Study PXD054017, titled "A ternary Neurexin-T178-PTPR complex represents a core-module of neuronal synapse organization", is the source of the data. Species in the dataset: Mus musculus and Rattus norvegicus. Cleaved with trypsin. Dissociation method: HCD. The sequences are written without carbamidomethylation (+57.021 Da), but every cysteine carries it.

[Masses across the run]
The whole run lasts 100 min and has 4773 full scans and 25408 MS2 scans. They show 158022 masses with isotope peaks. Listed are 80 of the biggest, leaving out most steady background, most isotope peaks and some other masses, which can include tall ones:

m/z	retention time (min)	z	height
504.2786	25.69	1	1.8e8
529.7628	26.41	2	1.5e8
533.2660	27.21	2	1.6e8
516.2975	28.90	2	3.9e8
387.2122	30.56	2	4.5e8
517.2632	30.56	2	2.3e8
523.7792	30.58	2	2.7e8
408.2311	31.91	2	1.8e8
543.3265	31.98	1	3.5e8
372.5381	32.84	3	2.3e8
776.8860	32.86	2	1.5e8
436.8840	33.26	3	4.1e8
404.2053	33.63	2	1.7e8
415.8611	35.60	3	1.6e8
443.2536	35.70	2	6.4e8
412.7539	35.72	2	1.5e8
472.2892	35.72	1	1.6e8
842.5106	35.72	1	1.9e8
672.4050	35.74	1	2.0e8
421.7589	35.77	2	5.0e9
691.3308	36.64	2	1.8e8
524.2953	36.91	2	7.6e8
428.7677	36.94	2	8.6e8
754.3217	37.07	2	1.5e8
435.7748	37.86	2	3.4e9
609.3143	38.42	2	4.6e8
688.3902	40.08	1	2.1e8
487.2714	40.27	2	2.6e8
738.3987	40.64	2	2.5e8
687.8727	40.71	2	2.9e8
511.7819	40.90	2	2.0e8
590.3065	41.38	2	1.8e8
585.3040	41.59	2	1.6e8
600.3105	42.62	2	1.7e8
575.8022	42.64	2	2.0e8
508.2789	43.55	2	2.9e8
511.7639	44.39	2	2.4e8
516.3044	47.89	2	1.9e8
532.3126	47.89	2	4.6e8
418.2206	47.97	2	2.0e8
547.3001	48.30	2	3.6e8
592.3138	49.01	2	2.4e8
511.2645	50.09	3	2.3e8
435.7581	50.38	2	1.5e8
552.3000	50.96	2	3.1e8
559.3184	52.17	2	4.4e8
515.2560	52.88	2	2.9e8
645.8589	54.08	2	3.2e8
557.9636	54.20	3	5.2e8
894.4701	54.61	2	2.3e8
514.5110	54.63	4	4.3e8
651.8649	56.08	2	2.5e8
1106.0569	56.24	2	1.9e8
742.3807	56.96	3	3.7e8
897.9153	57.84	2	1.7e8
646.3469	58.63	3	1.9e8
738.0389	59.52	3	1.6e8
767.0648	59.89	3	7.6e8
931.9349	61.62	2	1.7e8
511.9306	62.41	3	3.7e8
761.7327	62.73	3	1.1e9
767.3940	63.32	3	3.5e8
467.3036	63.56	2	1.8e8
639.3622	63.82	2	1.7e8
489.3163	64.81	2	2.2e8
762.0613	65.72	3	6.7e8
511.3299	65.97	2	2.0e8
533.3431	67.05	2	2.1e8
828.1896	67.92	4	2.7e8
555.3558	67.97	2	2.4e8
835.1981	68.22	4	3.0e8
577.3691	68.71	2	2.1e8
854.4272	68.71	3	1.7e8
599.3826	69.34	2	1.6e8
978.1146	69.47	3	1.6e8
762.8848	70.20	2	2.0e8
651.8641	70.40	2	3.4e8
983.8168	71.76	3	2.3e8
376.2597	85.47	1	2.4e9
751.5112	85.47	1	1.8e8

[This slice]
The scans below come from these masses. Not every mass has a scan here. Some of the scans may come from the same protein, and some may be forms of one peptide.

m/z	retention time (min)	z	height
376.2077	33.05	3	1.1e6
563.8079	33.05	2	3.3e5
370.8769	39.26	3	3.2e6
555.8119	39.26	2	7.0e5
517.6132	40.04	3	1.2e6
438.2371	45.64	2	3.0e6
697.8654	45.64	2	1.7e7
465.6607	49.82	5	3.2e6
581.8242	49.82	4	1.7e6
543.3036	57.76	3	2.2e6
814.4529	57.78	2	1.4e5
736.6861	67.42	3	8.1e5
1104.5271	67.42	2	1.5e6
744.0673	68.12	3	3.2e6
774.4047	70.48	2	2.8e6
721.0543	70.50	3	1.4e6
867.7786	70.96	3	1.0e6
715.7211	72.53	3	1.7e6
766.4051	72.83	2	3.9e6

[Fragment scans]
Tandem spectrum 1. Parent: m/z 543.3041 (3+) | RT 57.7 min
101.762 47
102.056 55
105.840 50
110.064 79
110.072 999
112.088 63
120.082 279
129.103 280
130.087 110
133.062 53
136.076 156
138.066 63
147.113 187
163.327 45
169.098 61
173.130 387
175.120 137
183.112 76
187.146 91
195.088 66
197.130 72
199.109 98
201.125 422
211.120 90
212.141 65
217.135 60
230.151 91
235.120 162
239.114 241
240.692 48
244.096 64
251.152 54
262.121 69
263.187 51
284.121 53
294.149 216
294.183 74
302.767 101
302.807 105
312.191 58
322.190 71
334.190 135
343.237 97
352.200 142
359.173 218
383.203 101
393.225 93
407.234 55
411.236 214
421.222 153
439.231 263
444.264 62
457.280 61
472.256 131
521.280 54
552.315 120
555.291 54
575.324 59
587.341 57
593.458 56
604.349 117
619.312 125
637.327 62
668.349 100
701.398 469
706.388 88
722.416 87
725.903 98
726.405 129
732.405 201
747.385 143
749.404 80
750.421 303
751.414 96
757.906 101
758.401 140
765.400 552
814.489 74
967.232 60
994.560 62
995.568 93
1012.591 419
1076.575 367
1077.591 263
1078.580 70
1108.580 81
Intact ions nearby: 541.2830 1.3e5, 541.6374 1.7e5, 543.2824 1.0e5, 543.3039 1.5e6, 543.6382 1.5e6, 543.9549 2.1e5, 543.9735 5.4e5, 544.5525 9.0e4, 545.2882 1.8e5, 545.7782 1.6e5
Best hit: ISLTHPTIPFNLM[Oxidation]K (prob. 0.99)
Source protein: Teneurin-4 (Tenm4, Q3UHK6, Mus musculus)
Peak annotations:
| m/z | ion |
|---|---|
| 110.072 | immonium H |
| 765.400 | y6 |
| 701.398 | y6-CH4SO |
| 201.125 | b2 |
| 1012.591 | y9-CH4SO |
| 173.130 | a2 |
| 1076.575 | y9 |
| 750.421 | b7 |
| 129.103 | y1-H2O |
| 120.082 | immonium F |
| 439.231 | int. SLTH |
| 359.173 | int. PFN |
| 294.149 | y2 |
| 732.405 | b7-H2O |
| 147.113 | y1 |
| 352.200 | int. LTH |
| 758.401 | y13 2+ 13C |
| 334.190 | int. LTH-H2O |
| 472.256 | int. IPFN |
| 552.315 | b5 |
| 604.349 | y5-CH4SO |
| 130.087 | y1-NH3 |
| 757.906 | y13 2+ |
| 383.203 | y6 2+ |
| 668.349 | y5 |
| 343.237 | y3-CH4SO |
| 230.151 | y2-CH4SO |
| 749.404 | y13-NH3 2+ |
| 183.112 | b2-H2O |
| 294.183 | int. PTI-H2O |
| 814.489 | y7-CH4SO |
| 457.280 | y4-CH4SO |
| 312.191 | int. PTI |
| 407.234 | y3 |
| 521.280 | y4 |

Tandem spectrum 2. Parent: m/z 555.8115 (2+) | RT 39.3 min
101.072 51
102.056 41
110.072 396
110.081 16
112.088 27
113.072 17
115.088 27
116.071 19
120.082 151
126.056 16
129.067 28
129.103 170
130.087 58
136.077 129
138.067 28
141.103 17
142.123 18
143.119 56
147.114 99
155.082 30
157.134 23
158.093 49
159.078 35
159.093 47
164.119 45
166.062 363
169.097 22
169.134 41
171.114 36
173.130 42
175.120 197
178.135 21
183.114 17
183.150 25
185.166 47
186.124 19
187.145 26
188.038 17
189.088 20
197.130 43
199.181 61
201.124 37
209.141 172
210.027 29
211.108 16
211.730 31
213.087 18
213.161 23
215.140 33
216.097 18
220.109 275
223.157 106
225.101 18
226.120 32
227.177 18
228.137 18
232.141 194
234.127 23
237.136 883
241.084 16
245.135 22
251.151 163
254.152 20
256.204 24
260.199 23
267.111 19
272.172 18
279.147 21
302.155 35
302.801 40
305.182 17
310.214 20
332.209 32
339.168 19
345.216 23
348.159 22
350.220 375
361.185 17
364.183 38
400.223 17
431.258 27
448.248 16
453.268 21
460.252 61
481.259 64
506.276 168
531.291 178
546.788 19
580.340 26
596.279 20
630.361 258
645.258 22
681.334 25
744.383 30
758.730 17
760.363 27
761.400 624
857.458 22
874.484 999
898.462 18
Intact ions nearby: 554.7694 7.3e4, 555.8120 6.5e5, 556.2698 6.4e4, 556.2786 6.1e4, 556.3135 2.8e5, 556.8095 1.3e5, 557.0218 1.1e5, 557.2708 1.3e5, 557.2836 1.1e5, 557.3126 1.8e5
Best hit: VHLMVAVEGR (prob. 0.99)
Source protein: Teneurin-4 (Tenm4, Q3UHK6, Mus musculus)
Peak annotations:
| m/z | ion |
|---|---|
| 874.484 | y8 |
| 237.136 | b2 |
| 761.400 | y7 |
| 110.072 | immonium H |
| 350.220 | b3 |
| 630.361 | y6 |
| 175.120 | y1 |
| 232.141 | y2 |
| 531.291 | y5 |
| 209.141 | a2 |
| 506.276 | y9 2+ |
| 251.151 | int. HL |
| 223.157 | int. HL-CO |
| 481.259 | b4 |
| 460.252 | y4 |
| 143.119 | int. VA-CO |
| 158.093 | y1-NH3 |
| 102.056 | immonium E |
| 171.114 | int. VA |
| 302.155 | int. MVA |
| 332.209 | b3-H2O |
| 112.088 | immonium R-NH3 |
| 857.458 | y8-NH3 |
| 245.135 | int. LM |
| 453.268 | a4 |
| 361.185 | y3 |

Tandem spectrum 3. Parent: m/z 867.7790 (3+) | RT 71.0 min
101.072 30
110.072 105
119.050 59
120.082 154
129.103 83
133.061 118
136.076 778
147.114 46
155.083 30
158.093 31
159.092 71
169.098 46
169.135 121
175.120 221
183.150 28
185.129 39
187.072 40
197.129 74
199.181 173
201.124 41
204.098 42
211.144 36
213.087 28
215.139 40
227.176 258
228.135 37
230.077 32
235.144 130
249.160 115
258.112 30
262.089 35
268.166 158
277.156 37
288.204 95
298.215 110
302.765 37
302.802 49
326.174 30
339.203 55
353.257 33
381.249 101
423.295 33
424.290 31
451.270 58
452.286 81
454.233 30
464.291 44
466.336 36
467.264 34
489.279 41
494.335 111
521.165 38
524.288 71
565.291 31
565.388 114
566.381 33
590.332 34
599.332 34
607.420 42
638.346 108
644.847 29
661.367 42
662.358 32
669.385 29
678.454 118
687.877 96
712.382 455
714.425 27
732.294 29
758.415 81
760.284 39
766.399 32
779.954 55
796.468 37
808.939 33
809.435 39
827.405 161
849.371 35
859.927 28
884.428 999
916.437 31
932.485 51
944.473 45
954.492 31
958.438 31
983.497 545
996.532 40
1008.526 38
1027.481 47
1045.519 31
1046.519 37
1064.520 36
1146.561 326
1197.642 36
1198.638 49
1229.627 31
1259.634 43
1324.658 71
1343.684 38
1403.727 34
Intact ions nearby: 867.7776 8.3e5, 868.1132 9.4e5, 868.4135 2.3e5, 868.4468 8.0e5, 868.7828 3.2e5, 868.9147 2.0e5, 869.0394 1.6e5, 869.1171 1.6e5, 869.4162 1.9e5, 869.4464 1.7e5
Best hit: LLAPVALTCGSDGSLYVGDFNYIR (prob. 0.98)
Source protein: Teneurin-4 (Tenm4, Q3UHK6, Mus musculus)
Peak annotations:
| m/z | ion |
|---|---|
| 884.428 | y7 |
| 136.076 | immonium Y |
| 983.497 | y8 |
| 712.382 | y5 |
| 1146.561 | y9 |
| 227.176 | b2 |
| 175.120 | y1 |
| 199.181 | a2 |
| 827.405 | y6 |
| 268.166 | int. APV |
| 120.082 | immonium F |
| 169.135 | int. PV-CO |
| 678.454 | b7 |
| 249.160 | int. LY-CO |
| 494.335 | b5 |
| 298.215 | b3 |
| 381.249 | int. LAPV |
| 288.204 | y2 |
| 197.129 | int. PV |
| 1324.658 | b14-H2O |
| 451.270 | y3 |
| 339.203 | int. APVA |
| 169.098 | int. AP |
| 1259.634 | y10 |
| 201.124 | int. SL |
| 215.139 | int. LT |
| 185.129 | int. LA |
| 277.156 | int. LY |
| 262.089 | int. TC |
| 158.093 | y1-NH3 |

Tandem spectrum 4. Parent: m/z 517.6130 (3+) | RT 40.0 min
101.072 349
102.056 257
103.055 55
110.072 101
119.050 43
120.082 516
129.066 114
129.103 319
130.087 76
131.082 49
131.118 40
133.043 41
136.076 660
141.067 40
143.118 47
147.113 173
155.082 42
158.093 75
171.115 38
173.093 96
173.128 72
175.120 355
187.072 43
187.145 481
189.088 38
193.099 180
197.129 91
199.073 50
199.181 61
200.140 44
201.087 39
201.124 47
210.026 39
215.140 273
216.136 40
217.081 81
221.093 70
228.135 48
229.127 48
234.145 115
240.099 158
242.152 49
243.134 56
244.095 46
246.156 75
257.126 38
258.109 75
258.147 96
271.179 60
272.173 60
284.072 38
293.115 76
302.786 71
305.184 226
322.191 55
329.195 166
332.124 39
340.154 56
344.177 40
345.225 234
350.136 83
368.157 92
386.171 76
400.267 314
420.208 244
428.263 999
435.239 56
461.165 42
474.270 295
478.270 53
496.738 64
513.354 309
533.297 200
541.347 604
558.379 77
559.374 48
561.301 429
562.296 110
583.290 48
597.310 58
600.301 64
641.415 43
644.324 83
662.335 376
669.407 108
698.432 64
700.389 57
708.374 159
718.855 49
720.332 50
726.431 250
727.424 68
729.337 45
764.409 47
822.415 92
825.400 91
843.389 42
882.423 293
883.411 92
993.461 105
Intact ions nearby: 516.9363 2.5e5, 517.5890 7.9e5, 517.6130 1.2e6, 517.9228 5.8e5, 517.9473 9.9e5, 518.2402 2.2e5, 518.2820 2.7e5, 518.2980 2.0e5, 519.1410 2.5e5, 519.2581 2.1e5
Best hit: RTAVLQGYEIDASK (prob. 0.99)
Source protein: Teneurin-4 (Tenm4, Q3UHK6, Mus musculus)
Peak annotations:
| m/z | ion |
|---|---|
| 428.263 | b4 |
| 136.076 | immonium Y |
| 541.347 | b5 |
| 662.335 | y6 |
| 101.072 | immonium Q |
| 129.103 | y1-H2O |
| 400.267 | a4 |
| 513.354 | a5 |
| 882.423 | y8 |
| 102.056 | immonium E |
| 726.431 | b7 |
| 420.208 | y4 |
| 305.184 | y3 |
| 533.297 | y5 |
| 147.113 | y1 |
| 329.195 | b3 |
| 234.145 | y2 |
| 562.296 | y10 2+ |
| 669.407 | b6 |
| 993.461 | y9-NH3 |
| 258.147 | y5-H2O 2+ |
| 825.400 | y7 |
| 644.324 | y6-H2O |
| 350.136 | int. GYE |
| 130.087 | y1-NH3 |
| 698.432 | a7 |
| 496.738 | y9-H2O 2+ |
| 271.179 | b5 2+ |
| 641.415 | a6 |
| 216.136 | y2-H2O |
| 332.124 | int. GYE-H2O |

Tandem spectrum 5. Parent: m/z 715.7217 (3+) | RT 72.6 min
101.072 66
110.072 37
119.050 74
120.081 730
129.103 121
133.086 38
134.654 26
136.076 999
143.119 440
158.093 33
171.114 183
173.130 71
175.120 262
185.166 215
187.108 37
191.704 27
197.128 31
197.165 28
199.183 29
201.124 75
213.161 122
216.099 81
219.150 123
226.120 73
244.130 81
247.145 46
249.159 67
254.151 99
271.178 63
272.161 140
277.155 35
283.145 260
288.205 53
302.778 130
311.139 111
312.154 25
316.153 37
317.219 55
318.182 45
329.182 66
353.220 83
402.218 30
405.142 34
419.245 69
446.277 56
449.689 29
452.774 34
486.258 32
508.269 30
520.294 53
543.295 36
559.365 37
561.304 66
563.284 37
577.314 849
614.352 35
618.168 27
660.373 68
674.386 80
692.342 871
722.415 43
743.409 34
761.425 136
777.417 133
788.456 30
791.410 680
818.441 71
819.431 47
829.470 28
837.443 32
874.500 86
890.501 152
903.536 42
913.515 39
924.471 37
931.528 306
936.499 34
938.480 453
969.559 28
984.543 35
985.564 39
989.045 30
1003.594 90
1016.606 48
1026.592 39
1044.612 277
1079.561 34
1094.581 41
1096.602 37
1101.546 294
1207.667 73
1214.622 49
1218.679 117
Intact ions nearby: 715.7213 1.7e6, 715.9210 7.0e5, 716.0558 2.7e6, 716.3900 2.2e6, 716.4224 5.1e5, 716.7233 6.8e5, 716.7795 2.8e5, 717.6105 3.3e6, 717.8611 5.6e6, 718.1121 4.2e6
Best hit: GITVDKFGLIYFVDGTMIR (prob. 0.99)
Source protein: Teneurin-4 (Tenm4, Q3UHK6, Mus musculus)
Peak annotations:
| m/z | ion |
|---|---|
| 136.076 | immonium Y |
| 692.342 | y6 |
| 577.314 | y5 |
| 120.081 | immonium F |
| 791.410 | y7 |
| 938.480 | y8 |
| 143.119 | a2 |
| 931.528 | b9 |
| 1101.546 | y9 |
| 1044.612 | b10 |
| 175.120 | y1 |
| 283.145 | int. YF-CO |
| 171.114 | b2 |
| 272.161 | b3 |
| 761.425 | b7 |
| 219.150 | int. FV-CO |
| 311.139 | int. YF |
| 254.151 | b3-H2O |
| 353.220 | b4-H2O |
| 244.130 | int. DK |
| 201.124 | int. TV |
| 1207.667 | b11 |
| 173.130 | int. TV-CO |
| 818.441 | b8 |
| 419.245 | y3 |
| 249.159 | int. IY-CO |
| 271.178 | y2-NH3 |
| 446.277 | int. KFGL |
| 520.294 | y4 |
| 288.205 | y2 |
| 1214.622 | y10 |
| 247.145 | int. FV |
| 318.182 | int. FGL |
| 903.536 | a9 |
| 913.515 | b9-H2O |
| 1026.592 | b10-H2O |
| 316.153 | int. TVD |
| 277.155 | int. IY |
| 614.352 | b6 |
| 743.409 | b7-H2O |
| 405.142 | int. DGTM |
| 158.093 | y1-NH3 |
| 486.258 | b5 |
| 402.218 | y3-NH3 |

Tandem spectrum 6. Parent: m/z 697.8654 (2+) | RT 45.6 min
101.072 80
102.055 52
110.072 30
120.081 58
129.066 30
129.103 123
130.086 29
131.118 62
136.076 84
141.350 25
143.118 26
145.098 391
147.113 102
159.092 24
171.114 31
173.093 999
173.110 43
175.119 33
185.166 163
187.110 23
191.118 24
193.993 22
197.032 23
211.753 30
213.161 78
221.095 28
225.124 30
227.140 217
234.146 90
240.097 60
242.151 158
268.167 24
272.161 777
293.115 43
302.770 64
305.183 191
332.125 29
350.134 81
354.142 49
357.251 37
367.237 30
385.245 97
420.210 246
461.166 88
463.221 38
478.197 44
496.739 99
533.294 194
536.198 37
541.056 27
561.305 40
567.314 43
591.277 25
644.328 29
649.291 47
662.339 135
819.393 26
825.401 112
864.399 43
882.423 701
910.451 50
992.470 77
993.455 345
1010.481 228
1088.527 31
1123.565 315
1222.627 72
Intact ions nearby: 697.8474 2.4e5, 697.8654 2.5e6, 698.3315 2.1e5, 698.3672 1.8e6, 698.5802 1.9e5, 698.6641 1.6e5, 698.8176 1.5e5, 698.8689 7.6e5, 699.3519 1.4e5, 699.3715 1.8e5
Relative to scan 4, the neutral mass is about 156.10 Da lighter. The peaks in common include scan 4's y1, y2, y3, y4, y5, y6, y7 and y8. Moved by the same mass: that scan's b3 to 173.093 (b2 here), b4 to 272.161 (b3 here), b5 to 385.245 (b4 here).
Best hit: TAVLQGYEIDASK (prob. 0.99)
Source protein: Teneurin-4 (Tenm4, Q3UHK6, Mus musculus)
Peak annotations:
| m/z | ion |
|---|---|
| 173.093 | b2 |
| 272.161 | b3 |
| 882.423 | y8 |
| 145.098 | a2 |
| 993.455 | y9-NH3 |
| 1123.565 | y10 |
| 420.210 | y4 |
| 1010.481 | y9 |
| 533.294 | y5 |
| 305.183 | y3 |
| 185.166 | int. VL-CO |
| 242.151 | int. LQ |
| 662.339 | y6 |
| 129.103 | y1-H2O |
| 825.401 | y7 |
| 147.113 | y1 |
| 496.739 | y9-H2O 2+ |
| 385.245 | b4 |
| 234.146 | y2 |
| 136.076 | immonium Y |
| 350.134 | int. GYE |
| 101.072 | immonium Q |
| 213.161 | int. VL |
| 992.470 | y9-H2O |
| 1222.627 | y11 |
| 102.055 | immonium E |
| 478.197 | int. QGYE |
| 293.115 | int. YE |
| 463.221 | int. GYEI |
| 357.251 | a4 |
| 171.114 | int. AV |
| 367.237 | b4-H2O |
| 332.125 | int. GYE-H2O |
| 644.328 | y6-H2O |
| 130.086 | y1-NH3 |
| 143.118 | int. AV-CO |

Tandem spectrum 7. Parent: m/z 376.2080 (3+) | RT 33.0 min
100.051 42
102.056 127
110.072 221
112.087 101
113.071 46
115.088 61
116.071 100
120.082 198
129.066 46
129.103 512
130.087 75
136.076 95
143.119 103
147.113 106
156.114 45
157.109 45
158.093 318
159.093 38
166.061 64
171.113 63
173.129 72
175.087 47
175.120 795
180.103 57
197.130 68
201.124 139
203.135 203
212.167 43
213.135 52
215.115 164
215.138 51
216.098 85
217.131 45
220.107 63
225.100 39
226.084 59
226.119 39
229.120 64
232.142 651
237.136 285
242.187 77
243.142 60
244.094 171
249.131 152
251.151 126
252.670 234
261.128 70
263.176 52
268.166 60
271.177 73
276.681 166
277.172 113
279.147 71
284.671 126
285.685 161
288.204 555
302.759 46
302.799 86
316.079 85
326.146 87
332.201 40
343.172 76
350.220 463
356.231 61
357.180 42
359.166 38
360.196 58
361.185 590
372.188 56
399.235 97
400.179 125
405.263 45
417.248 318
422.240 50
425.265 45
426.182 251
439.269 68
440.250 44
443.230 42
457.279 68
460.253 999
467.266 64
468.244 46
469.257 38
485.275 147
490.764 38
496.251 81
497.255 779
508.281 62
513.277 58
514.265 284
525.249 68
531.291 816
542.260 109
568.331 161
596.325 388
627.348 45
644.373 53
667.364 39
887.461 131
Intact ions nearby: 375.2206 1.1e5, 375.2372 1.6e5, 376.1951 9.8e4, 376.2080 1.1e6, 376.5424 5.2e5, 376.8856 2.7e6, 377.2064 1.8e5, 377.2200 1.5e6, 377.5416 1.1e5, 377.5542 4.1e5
Relative to scan 2, this peptide measures about 15.99 Da heavier. Recurring here: that scan's b2, b3, y1, y2, y3, y4 and y5. Shifted by that mass: that scan's b4 to 497.255.
Best hit: VHLM[Oxidation]VAVEGR (prob. 0.99)
Source protein: Teneurin-4 (Tenm4, Q3UHK6, Mus musculus)
Peak annotations:
| m/z | ion |
|---|---|
| 460.253 | y4 |
| 531.291 | y5 |
| 175.120 | y1 |
| 497.255 | b4 |
| 232.142 | y2 |
| 361.185 | y3 |
| 350.220 | b3 |
| 596.325 | b5 |
| 158.093 | y1-NH3 |
| 237.136 | b2 |
| 110.072 | immonium H |
| 215.115 | y2-NH3 |
| 568.331 | a5 |
| 249.131 | b4 2+ |
| 201.124 | int. VE-CO |
| 102.056 | immonium E |
| 251.151 | int. HL |
| 143.119 | int. VA-CO |
| 112.087 | immonium R-NH3 |
| 343.172 | y3-H2O |
| 261.128 | int. LM[Oxidation] |
| 229.120 | int. VE |
| 171.113 | int. VA |
| 360.196 | int. LM[Oxidation]V |
| 513.277 | y5-H2O |
| 157.109 | y1-H2O |
| 443.230 | y4-NH3 |
| 357.180 | int. AVEG |
| 667.364 | b6 |
| 469.257 | a4 |
Likely also present: LKNELNELR/3 at m/z 376.89, with b2 242.187, y2 288.204, b3 356.231, y3 417.248, b4 485.275, y5 644.373, y7 887.461

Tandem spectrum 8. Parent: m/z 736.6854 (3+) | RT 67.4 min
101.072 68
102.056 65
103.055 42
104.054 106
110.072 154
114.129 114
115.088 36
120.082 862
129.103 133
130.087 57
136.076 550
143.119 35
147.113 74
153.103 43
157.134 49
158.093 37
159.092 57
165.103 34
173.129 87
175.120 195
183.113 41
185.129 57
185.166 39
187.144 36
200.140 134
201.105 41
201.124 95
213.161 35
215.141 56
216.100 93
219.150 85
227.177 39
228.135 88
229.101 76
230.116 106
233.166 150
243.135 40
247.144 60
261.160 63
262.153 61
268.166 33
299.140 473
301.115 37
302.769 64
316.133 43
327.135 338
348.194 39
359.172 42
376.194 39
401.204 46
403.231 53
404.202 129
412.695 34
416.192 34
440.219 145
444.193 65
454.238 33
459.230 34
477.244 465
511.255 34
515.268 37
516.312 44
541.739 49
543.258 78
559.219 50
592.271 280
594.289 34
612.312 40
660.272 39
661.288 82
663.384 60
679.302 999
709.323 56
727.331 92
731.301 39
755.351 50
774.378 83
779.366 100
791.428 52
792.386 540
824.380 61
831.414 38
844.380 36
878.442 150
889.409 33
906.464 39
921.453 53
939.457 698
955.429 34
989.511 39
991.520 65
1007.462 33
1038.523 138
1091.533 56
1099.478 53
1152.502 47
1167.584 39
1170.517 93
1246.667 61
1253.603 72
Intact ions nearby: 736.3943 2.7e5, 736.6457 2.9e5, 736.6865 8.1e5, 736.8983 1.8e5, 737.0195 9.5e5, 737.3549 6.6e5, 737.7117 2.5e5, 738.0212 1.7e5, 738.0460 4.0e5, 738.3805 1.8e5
Best hit: YYLATDPMSGAVFLSDTNSR (prob. 0.99)
Source protein: Teneurin-4 (Tenm4, Q3UHK6, Mus musculus)
Peak annotations:
| m/z | ion |
|---|---|
| 679.302 | y6 |
| 120.082 | immonium F |
| 939.457 | y8 |
| 136.076 | immonium Y |
| 792.386 | y7 |
| 299.140 | a2 |
| 477.244 | y4 |
| 327.135 | b2 |
| 592.271 | y5 |
| 175.120 | y1 |
| 233.166 | int. FL-CO |
| 440.219 | b3 |
| 1038.523 | y9 |
| 104.054 | immonium M |
| 201.124 | int. LS |
| 1170.517 | b11 |
| 216.100 | int. TN |
| 727.331 | b6 |
| 228.135 | int. GAV |
| 173.129 | int. LS-CO |
| 219.150 | int. VF-CO |
| 774.378 | y7-H2O |
| 661.288 | y6-H2O |
| 543.258 | int. PMSGAV |
| 229.101 | int. PM |
| 444.193 | int. PMSGA |
| 261.160 | int. FL |
| 824.380 | b7 |
| 262.153 | y2 |
| 247.144 | int. VF |
| 185.129 | int. LA |
| 709.323 | b6-H2O |
| 1099.478 | b10 |
| 921.453 | y8-H2O |
| 157.134 | int. LA-CO |
| 1152.502 | b11-H2O |
| 401.204 | int. LATD |
| 316.133 | int. PMS |
| 359.172 | y3-NH3 |
| 183.113 | int. LS-H2O |
| 201.105 | int. PM-CO |
| 376.194 | y3 |
| 348.194 | int. YLA |
| 158.093 | y1-NH3 |
| 594.289 | b5-H2O |
| 459.230 | y4-H2O |
| 955.429 | b8 |
| 511.255 | b4 |

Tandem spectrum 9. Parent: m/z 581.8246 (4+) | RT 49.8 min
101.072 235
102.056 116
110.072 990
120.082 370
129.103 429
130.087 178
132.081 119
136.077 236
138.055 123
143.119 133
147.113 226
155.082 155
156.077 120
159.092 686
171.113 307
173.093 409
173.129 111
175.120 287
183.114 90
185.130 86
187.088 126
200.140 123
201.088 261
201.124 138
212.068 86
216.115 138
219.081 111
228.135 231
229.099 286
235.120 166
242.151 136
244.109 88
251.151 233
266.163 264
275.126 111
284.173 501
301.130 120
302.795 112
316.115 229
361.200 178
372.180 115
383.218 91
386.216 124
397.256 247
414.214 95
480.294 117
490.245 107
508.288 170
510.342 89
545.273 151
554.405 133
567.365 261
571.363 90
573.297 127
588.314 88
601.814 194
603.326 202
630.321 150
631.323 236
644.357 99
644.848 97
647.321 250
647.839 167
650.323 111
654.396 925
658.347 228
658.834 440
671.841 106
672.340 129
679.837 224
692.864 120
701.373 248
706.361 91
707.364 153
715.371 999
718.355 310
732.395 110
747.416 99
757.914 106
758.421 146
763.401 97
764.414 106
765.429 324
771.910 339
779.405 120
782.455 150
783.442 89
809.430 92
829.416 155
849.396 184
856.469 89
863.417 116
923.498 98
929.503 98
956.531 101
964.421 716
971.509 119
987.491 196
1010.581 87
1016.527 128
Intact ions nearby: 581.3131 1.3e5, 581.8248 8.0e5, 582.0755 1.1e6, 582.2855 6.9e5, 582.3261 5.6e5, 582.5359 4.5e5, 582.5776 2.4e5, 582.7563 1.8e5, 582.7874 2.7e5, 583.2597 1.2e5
Best hit: LGGWSLDKHHALNIQSGILHK (prob. 0.99)
Source protein: Teneurin-4 (Tenm4, Q3UHK6, Mus musculus)
Peak annotations:
| m/z | ion |
|---|---|
| 715.371 | b13 2+ |
| 110.072 | immonium H |
| 654.396 | y6 |
| 159.092 | immonium W |
| 284.173 | y2 |
| 129.103 | y1-H2O |
| 771.910 | b14 2+ |
| 765.429 | y7-NH3 |
| 171.113 | b2 |
| 266.163 | y2-H2O |
| 567.365 | y5 |
| 397.256 | y3 |
| 101.072 | immonium Q |
| 228.135 | b3 |
| 658.347 | b12 2+ |
| 147.113 | y1 |
| 601.814 | b11 2+ |
| 130.087 | y1-NH3 |
| 782.455 | y7 |
| 143.119 | a2 |
| 200.140 | a3 |
| 301.130 | int. GGW |
| 763.401 | b14-NH3 2+ |
| 414.214 | b4 |
| 383.218 | y7-NH3 2+ |
| 706.361 | b13-H2O 2+ |
| 510.342 | y4 |
Likely also present: AEDMDLEWR/2 at m/z 582.76, with y1 175.120, b2 201.088, b3 316.115, y2 361.200, y3 490.245, y4 603.326, y5 718.355, y6 849.396, y7 964.421

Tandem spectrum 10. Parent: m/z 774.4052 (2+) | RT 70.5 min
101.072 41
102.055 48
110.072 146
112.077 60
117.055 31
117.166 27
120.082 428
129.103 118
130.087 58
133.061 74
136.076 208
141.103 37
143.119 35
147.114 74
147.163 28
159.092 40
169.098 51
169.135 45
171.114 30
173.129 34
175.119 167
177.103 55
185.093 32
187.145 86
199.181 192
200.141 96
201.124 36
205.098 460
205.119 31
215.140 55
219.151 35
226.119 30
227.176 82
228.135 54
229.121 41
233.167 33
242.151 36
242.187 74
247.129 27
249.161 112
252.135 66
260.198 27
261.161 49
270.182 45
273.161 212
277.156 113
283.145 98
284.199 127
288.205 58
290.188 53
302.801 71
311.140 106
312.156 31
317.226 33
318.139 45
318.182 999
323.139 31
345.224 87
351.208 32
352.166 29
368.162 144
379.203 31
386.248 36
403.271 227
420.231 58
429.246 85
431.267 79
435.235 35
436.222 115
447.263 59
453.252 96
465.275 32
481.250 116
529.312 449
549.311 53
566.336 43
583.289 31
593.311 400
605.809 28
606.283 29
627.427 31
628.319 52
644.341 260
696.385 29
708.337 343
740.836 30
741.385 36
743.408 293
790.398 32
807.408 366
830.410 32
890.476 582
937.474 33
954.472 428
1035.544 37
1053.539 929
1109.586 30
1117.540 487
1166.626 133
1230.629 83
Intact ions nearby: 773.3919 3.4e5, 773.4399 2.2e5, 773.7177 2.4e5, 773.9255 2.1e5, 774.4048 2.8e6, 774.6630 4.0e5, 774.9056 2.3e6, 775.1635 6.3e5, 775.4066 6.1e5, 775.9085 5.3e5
Best hit: FGLIYFVDGTM[Oxidation]IR (prob. 0.99)
Source protein: Teneurin-4 (Tenm4, Q3UHK6, Mus musculus)
Peak annotations:
| m/z | ion |
|---|---|
| 318.182 | b3 |
| 1053.539 | y9-CH4SO |
| 890.476 | y8-CH4SO |
| 1117.540 | y9 |
| 205.098 | b2 |
| 529.312 | y5-CH4SO |
| 120.082 | immonium F |
| 954.472 | y8 |
| 593.311 | y5 |
| 807.408 | y7 |
| 708.337 | y6 |
| 743.408 | y7-CH4SO |
| 644.341 | y6-CH4SO |
| 403.271 | a4 |
| 136.076 | immonium Y |
| 175.119 | y1 |
| 1166.626 | y10-CH4SO |
| 284.199 | int. GLI |
| 1230.629 | y10 |
| 431.267 | b4 |
| 447.263 | int. GLIY |
| 288.205 | y2 |
| 177.103 | a2 |
| 290.188 | a3 |
| 435.235 | y3 |

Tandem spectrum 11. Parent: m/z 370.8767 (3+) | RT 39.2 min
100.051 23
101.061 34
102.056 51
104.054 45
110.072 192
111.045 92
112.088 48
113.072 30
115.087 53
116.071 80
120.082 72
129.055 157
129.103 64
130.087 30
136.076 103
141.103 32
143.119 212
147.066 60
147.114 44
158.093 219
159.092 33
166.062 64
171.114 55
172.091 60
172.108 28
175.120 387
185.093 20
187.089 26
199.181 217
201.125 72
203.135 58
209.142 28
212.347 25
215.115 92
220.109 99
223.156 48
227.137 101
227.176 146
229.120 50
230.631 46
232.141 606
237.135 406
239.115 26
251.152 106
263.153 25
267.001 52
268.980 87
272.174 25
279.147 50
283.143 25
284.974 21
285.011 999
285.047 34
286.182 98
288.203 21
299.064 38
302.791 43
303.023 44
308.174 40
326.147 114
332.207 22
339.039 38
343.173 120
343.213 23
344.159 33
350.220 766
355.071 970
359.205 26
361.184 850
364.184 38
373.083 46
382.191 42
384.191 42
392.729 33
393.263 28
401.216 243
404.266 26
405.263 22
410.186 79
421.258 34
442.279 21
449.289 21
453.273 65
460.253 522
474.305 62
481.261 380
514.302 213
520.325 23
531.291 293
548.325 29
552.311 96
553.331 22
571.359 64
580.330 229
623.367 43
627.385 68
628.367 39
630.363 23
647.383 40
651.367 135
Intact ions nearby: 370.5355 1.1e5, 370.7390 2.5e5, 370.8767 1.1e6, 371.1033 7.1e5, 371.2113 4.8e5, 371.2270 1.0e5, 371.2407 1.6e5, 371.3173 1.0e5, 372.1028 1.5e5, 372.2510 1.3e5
The same neutral mass as scan 2, at another charge and at about the same time. Recurring here: that scan's b3, b4, y1, y2, y3, y4, y5 and y6.
Best hit: VHLMVAVEGR (prob. 0.99)
Source protein: Teneurin-4 (Tenm4, Q3UHK6, Mus musculus)
Peak annotations:
| m/z | ion |
|---|---|
| 361.184 | y3 |
| 350.220 | b3 |
| 232.141 | y2 |
| 460.253 | y4 |
| 237.135 | b2 |
| 175.120 | y1 |
| 481.261 | b4 |
| 531.291 | y5 |
| 580.330 | b5 |
| 158.093 | y1-NH3 |
| 143.119 | int. VA-CO |
| 110.072 | immonium H |
| 651.367 | b6 |
| 343.173 | y3-H2O |
| 251.152 | int. HL |
| 215.115 | y2-NH3 |
| 201.125 | int. VE-CO |
| 172.091 | y3-H2O 2+ |
| 171.114 | int. VA |
| 102.056 | immonium E |
| 229.120 | int. VE |
| 223.156 | int. HL-CO |
| 112.088 | immonium R-NH3 |
| 230.631 | y4 2+ |
| 104.054 | immonium M |
| 382.191 | int. HLM |
| 344.159 | y3-NH3 |
| 209.142 | a2 |
| 630.363 | y6 |
| 332.207 | b3-H2O |

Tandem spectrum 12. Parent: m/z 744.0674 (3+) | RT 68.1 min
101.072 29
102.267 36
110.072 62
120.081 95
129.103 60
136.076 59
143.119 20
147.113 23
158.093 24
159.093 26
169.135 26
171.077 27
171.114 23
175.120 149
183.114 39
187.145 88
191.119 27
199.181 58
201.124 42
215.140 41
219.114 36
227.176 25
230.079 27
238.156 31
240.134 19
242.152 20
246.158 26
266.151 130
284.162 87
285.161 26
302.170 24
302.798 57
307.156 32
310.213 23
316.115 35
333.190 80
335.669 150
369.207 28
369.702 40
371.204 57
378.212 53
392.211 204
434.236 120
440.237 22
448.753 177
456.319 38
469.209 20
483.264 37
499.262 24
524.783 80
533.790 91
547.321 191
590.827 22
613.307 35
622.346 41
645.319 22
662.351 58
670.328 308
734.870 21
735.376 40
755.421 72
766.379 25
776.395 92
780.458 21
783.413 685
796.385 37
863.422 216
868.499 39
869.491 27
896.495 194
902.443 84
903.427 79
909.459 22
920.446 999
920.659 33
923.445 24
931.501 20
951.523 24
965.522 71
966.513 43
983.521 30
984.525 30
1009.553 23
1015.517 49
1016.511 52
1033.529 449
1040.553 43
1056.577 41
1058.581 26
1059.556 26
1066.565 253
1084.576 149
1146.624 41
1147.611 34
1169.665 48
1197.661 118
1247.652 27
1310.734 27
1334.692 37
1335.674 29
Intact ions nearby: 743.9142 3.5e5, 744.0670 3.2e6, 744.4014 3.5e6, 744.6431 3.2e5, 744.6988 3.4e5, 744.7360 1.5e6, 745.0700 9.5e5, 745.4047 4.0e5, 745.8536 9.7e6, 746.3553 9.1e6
Best hit: RVDQNGIISTLLGSNDLTSAR (prob. 0.99)
Source protein: Teneurin-4 (Tenm4, Q3UHK6, Mus musculus)
Peak annotations:
| m/z | ion |
|---|---|
| 920.446 | y9 |
| 783.413 | b7 |
| 1033.529 | y10 |
| 670.328 | b6 |
| 1066.565 | b10-H2O |
| 863.422 | y8 |
| 392.211 | b7 2+ |
| 896.495 | b8 |
| 547.321 | y5 |
| 448.753 | b8 2+ |
| 335.669 | b6 2+ |
| 1084.576 | b10 |
| 175.120 | y1 |
| 434.236 | y4 |
| 1197.661 | b11 |
| 776.395 | y7 |
| 533.790 | b10-H2O 2+ |
| 187.145 | int. TL-CO |
| 284.162 | int. IST-H2O |
| 902.443 | y9-H2O |
| 333.190 | y3 |
| 903.427 | y9-NH3 |
| 755.421 | a7 |
| 965.522 | b9-H2O |
| 199.181 | int. II-CO |
| 662.351 | y6 |
| 371.204 | b3 |
| 1016.511 | y10-NH3 |
| 1015.517 | y10-H2O |
| 1169.665 | a11 |
| 966.513 | b9-NH3 |
| 201.124 | int. IS |
| 1056.577 | a10 |
| 1146.624 | y11 |
| 215.140 | int. TL |
| 868.499 | a8 |
| 183.114 | int. IS-H2O |
| 483.264 | b9-H2O 2+ |
| 1334.692 | y13 |
| 613.307 | b5 |
| 307.156 | b5 2+ |
| 984.525 | b9 13C |
| 983.521 | b9 |
| 101.072 | immonium Q |
| 230.079 | int. ND |
| 1247.652 | y12 |
| 1310.734 | b12 |
| 246.158 | y2 |
| 227.176 | int. II |
| 766.379 | b7-NH3 |
| 302.170 | int. IST |
| 158.093 | y1-NH3 |
| 499.262 | b4 |
| 171.114 | int. GI |
| 645.319 | y6-NH3 |
| 440.237 | b8-NH3 2+ |
| 590.827 | b11-NH3 2+ |
| 143.119 | int. GI-CO |

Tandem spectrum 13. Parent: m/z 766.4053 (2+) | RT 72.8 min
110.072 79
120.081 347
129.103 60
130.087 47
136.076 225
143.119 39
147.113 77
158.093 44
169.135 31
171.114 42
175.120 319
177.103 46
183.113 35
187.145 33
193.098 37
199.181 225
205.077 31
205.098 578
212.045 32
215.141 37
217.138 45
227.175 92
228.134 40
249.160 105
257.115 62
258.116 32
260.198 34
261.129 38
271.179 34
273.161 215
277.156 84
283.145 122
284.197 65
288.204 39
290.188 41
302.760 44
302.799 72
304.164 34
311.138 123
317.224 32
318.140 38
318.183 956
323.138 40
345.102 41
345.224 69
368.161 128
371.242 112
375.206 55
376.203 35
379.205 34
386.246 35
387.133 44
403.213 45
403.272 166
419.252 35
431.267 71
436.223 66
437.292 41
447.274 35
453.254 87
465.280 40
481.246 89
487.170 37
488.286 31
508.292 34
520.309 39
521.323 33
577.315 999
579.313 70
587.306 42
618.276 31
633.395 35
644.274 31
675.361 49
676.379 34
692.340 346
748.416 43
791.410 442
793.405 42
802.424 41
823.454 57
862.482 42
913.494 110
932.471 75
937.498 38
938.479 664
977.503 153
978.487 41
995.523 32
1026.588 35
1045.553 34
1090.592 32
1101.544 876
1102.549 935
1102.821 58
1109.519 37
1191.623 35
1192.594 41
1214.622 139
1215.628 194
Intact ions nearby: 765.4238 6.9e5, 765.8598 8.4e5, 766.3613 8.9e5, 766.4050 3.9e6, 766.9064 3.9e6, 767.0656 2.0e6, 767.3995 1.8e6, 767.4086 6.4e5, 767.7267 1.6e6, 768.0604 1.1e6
Relative to scan 10, the neutral mass is about 16.00 Da lighter. Recurring here: that scan's b2, b3, b4, y1 and y2. Moved by the same mass: that scan's y5 to 577.315, y6 to 692.340, y7 to 791.410, y8 to 938.479, y9 to 1101.544.
Best hit: FGLIYFVDGTMIR (prob. 0.99)
Source protein: Teneurin-4 (Tenm4, Q3UHK6, Mus musculus)
Peak annotations:
| m/z | ion |
|---|---|
| 577.315 | y5 |
| 318.183 | b3 |
| 1102.549 | y9 13C |
| 1101.544 | y9 |
| 938.479 | y8 |
| 205.098 | b2 |
| 791.410 | y7 |
| 120.081 | immonium F |
| 692.340 | y6 |
| 175.120 | y1 |
| 136.076 | immonium Y |
| 1215.628 | y10 13C |
| 403.272 | a4 |
| 1214.622 | y10 |
| 311.138 | int. YF |
| 283.145 | int. YF-CO |
| 249.160 | int. IY-CO |
| 277.156 | int. IY |
| 431.267 | b4 |
| 284.197 | int. GLI |
| 177.103 | a2 |
| 158.093 | y1-NH3 |
| 171.114 | int. GL |
| 290.188 | a3 |
| 288.204 | y2 |
| 143.119 | int. GL-CO |
| 271.179 | y2-NH3 |
Likely also present: IITHPNFNGNTLDNDIM[Oxidation]LIK/3 at m/z 767.07, with y1 147.113, b2 227.175, y2 260.198, b4 465.280, b6 676.379, b7 823.454, b8 937.498, y8 977.503, y9 1090.592

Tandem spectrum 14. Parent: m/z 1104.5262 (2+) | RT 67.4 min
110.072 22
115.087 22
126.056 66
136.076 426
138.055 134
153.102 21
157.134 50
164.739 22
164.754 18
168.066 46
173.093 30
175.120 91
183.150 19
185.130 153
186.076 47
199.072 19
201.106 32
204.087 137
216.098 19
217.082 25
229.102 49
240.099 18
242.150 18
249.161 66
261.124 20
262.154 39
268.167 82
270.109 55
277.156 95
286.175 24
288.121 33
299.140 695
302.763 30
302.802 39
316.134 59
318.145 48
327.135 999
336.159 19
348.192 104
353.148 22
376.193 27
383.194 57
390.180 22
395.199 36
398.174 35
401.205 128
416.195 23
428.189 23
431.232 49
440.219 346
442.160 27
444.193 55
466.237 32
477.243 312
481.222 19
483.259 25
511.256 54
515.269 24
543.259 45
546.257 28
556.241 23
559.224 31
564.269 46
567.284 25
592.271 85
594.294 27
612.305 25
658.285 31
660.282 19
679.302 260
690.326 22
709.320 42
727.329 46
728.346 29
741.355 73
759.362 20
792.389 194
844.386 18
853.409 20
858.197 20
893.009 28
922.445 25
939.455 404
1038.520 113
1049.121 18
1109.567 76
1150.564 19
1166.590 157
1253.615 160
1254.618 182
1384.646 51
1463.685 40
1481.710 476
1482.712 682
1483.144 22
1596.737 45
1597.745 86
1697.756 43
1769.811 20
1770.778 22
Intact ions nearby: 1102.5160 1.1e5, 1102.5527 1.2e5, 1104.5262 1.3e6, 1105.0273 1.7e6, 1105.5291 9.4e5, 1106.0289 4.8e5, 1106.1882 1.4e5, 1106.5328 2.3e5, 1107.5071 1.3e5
The same neutral mass as scan 8, in a different charge state and at about the same time. Recurring here: scan 8's y2, y3, y4, y5, y6, y7, y8 and y9.
Best hit: YYLATDPMSGAVFLSDTNSR (prob. 0.99)
Source protein: Teneurin-4 (Tenm4, Q3UHK6, Mus musculus)
Peak annotations:
| m/z | ion |
|---|---|
| 327.135 | b2 |
| 299.140 | a2 |
| 1482.712 | y14 13C |
| 1481.710 | y14 |
| 136.076 | immonium Y |
| 939.455 | y8 |
| 440.219 | b3 |
| 477.243 | y4 |
| 679.302 | y6 |
| 792.389 | y7 |
| 1254.618 | y12 13C |
| 1253.615 | y12 |
| 1166.590 | y11 |
| 185.130 | int. LA |
| 401.205 | int. LATD |
| 1038.520 | y9 |
| 348.192 | int. YLA |
| 277.156 | int. YL |
| 175.120 | y1 |
| 1597.745 | y15 13C |
| 592.271 | y5 |
| 268.167 | int. LAT-H2O |
| 1109.567 | y10 |
| 741.355 | y14 2+ |
| 249.161 | int. YL-CO |
| 316.134 | int. PMS |
| 444.193 | int. PMSGA |
| 270.109 | int. ATD-H2O |
| 511.256 | b4 |
| 1384.646 | y13 |
| 157.134 | int. LA-CO |
| 229.102 | int. PM |
| 727.329 | b6 |
| 1596.737 | y15 |
| 543.259 | int. PMSGAV |
| 709.320 | b6-H2O |
| 1463.685 | y14-H2O |
| 262.154 | y2 |
| 288.121 | int. ATD |
| 201.106 | int. PM-CO |
| 173.093 | int. AT |
| 376.193 | y3 |
| 594.294 | b5-H2O |
| 612.305 | b5 |
| 217.082 | int. TD |
| 483.259 | a4 |
| 286.175 | int. LAT |
| 216.098 | int. TN |
| 199.072 | int. TD-H2O |

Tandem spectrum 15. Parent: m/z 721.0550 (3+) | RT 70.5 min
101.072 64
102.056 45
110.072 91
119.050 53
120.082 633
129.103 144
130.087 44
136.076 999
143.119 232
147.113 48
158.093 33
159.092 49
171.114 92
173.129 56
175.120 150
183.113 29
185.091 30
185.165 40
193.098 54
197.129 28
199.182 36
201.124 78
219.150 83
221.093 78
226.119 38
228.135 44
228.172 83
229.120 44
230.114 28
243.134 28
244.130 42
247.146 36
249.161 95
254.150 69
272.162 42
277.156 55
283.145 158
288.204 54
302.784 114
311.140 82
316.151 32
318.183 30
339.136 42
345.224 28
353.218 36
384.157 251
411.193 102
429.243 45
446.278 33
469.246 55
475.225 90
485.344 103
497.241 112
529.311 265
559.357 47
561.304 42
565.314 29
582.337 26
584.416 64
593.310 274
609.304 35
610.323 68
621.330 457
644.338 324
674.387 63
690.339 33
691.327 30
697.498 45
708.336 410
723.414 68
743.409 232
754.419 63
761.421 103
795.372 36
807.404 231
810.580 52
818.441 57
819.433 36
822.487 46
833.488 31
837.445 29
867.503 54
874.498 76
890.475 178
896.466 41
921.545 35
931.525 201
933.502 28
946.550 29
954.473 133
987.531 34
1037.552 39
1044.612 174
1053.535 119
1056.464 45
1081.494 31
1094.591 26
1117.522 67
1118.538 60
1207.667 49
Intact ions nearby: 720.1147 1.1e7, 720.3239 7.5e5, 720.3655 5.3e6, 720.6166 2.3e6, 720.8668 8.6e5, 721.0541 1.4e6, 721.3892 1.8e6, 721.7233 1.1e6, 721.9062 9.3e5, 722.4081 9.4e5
Relative to scan 5, the neutral mass is about 16.00 Da heavier. Recurring here: scan 5's b3, b7, b8, b9, b10, b11, y1 and y2. Shifted by that mass: that scan's y5 to 593.310, y6 to 708.336, y7 to 807.404, y8 to 954.473.
Best hit: GITVDKFGLIYFVDGTM[Oxidation]IR (prob. 0.99)
Source protein: Teneurin-4 (Tenm4, Q3UHK6, Mus musculus)
Peak annotations:
| m/z | ion |
|---|---|
| 136.076 | immonium Y |
| 120.082 | immonium F |
| 708.336 | y6 |
| 644.338 | y6-CH4SO |
| 593.310 | y5 |
| 529.311 | y5-CH4SO |
| 743.409 | b7-H2O |
| 143.119 | a2 |
| 807.404 | y7 |
| 931.525 | b9 |
| 890.475 | y8-CH4SO |
| 1044.612 | b10 |
| 283.145 | int. YF-CO |
| 175.120 | y1 |
| 954.473 | y8 |
| 1053.535 | y9-CH4SO |
| 761.421 | b7 |
| 249.161 | int. IY-CO |
| 171.114 | b2 |
| 219.150 | int. FV-CO |
| 311.140 | int. YF |
| 201.124 | int. TV |
| 254.150 | b3-H2O |
| 818.441 | b8 |
| 173.129 | int. TV-CO |
| 277.156 | int. IY |
| 288.204 | y2 |
| 1207.667 | b11 |
| 272.162 | b3 |
| 244.130 | int. DK |
| 353.218 | b4-H2O |
| 247.146 | int. FV |
| 158.093 | y1-NH3 |
| 446.278 | int. KFGL |
| 316.151 | int. TVD |
| 318.183 | int. FGL |
| 183.113 | int. TV-H2O |

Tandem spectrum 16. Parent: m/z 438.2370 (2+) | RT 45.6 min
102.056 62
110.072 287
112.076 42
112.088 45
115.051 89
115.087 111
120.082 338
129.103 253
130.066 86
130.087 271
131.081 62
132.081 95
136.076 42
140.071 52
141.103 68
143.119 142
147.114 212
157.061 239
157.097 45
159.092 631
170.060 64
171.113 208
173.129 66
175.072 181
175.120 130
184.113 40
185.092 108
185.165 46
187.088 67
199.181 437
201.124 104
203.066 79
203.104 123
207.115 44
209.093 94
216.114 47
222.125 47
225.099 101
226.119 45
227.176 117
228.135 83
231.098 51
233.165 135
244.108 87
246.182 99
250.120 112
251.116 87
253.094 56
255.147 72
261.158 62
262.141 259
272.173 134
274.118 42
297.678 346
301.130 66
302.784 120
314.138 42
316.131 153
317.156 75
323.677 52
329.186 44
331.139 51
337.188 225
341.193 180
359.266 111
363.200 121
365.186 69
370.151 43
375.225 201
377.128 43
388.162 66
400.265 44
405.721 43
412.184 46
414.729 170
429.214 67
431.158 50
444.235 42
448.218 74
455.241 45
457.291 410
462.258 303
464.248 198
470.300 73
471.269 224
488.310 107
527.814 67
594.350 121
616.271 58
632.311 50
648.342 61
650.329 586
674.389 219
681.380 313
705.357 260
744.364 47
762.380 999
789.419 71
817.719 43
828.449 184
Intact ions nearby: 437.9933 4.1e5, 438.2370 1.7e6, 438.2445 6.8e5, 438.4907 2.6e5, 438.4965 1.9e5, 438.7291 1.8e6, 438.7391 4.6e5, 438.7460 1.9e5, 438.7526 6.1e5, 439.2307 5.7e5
Relative to scan 9, the neutral mass is about 1448.81 Da lighter. The peaks in common include that scan's b2, b3 and y1.
Best hit: LGGWSLDK (prob. 0.99)
Source protein: Teneurin-4 (Tenm4, Q3UHK6, Mus musculus) (or a close relative)
Peak annotations:
| m/z | ion |
|---|---|
| 762.380 | y7 |
| 159.092 | immonium W |
| 462.258 | y4 |
| 130.087 | y1-NH3 |
| 705.357 | y6 |
| 262.141 | y2 |
| 129.103 | y1-H2O |
| 147.114 | y1 |
| 171.113 | b2 |
| 375.225 | y3 |
| 143.119 | a2 |
| 228.135 | b3 |
| 388.162 | int. GGWS |
| 301.130 | int. GGW |
| 648.342 | y5 |
| 331.139 | int. GWS |
| 744.364 | y7-H2O |
Likely also present: SDWELVK/2 at m/z 438.73, with b2 203.066, y2 246.182, y3 359.266, y4 488.310, y5 674.389, y6 789.419

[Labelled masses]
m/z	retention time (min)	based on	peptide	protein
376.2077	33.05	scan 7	VHLM[Oxidation]VAVEGR	Tenm4
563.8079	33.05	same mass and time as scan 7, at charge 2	VHLM[Oxidation]VAVEGR	Tenm4
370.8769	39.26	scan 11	VHLMVAVEGR	Tenm4
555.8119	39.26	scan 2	VHLMVAVEGR	Tenm4
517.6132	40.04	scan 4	RTAVLQGYEIDASK	Tenm4
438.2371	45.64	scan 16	LGGWSLDK	Tenm4 (or a close relative)
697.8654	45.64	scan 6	TAVLQGYEIDASK	Tenm4
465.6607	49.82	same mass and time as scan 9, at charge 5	LGGWSLDKHHALNIQSGILHK	Tenm4
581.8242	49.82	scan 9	LGGWSLDKHHALNIQSGILHK	Tenm4
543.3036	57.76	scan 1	ISLTHPTIPFNLM[Oxidation]K	Tenm4
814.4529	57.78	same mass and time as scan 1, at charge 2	ISLTHPTIPFNLM[Oxidation]K	Tenm4
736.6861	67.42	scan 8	YYLATDPMSGAVFLSDTNSR	Tenm4
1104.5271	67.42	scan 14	YYLATDPMSGAVFLSDTNSR	Tenm4
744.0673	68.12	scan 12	RVDQNGIISTLLGSNDLTSAR	Tenm4
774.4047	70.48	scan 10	FGLIYFVDGTM[Oxidation]IR	Tenm4
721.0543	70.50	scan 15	GITVDKFGLIYFVDGTM[Oxidation]IR	Tenm4
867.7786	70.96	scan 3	LLAPVALTCGSDGSLYVGDFNYIR	Tenm4
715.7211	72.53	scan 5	GITVDKFGLIYFVDGTMIR	Tenm4
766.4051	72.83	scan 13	FGLIYFVDGTMIR	Tenm4

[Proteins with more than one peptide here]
- Scans 1, 2, 3, 4, 5, 6, 7, 8, 9, 10, 11, 12, 13, 14, 15 and 16: 11 peptides of Teneurin-4 (Tenm4, Q3UHK6, Mus musculus). These scans cover residues 1079-1102, 1156-1190, 1231-1254, 1283-1302 and 1354-1393 of its 2771 residues. 1 of the peptides could also come from a close relative.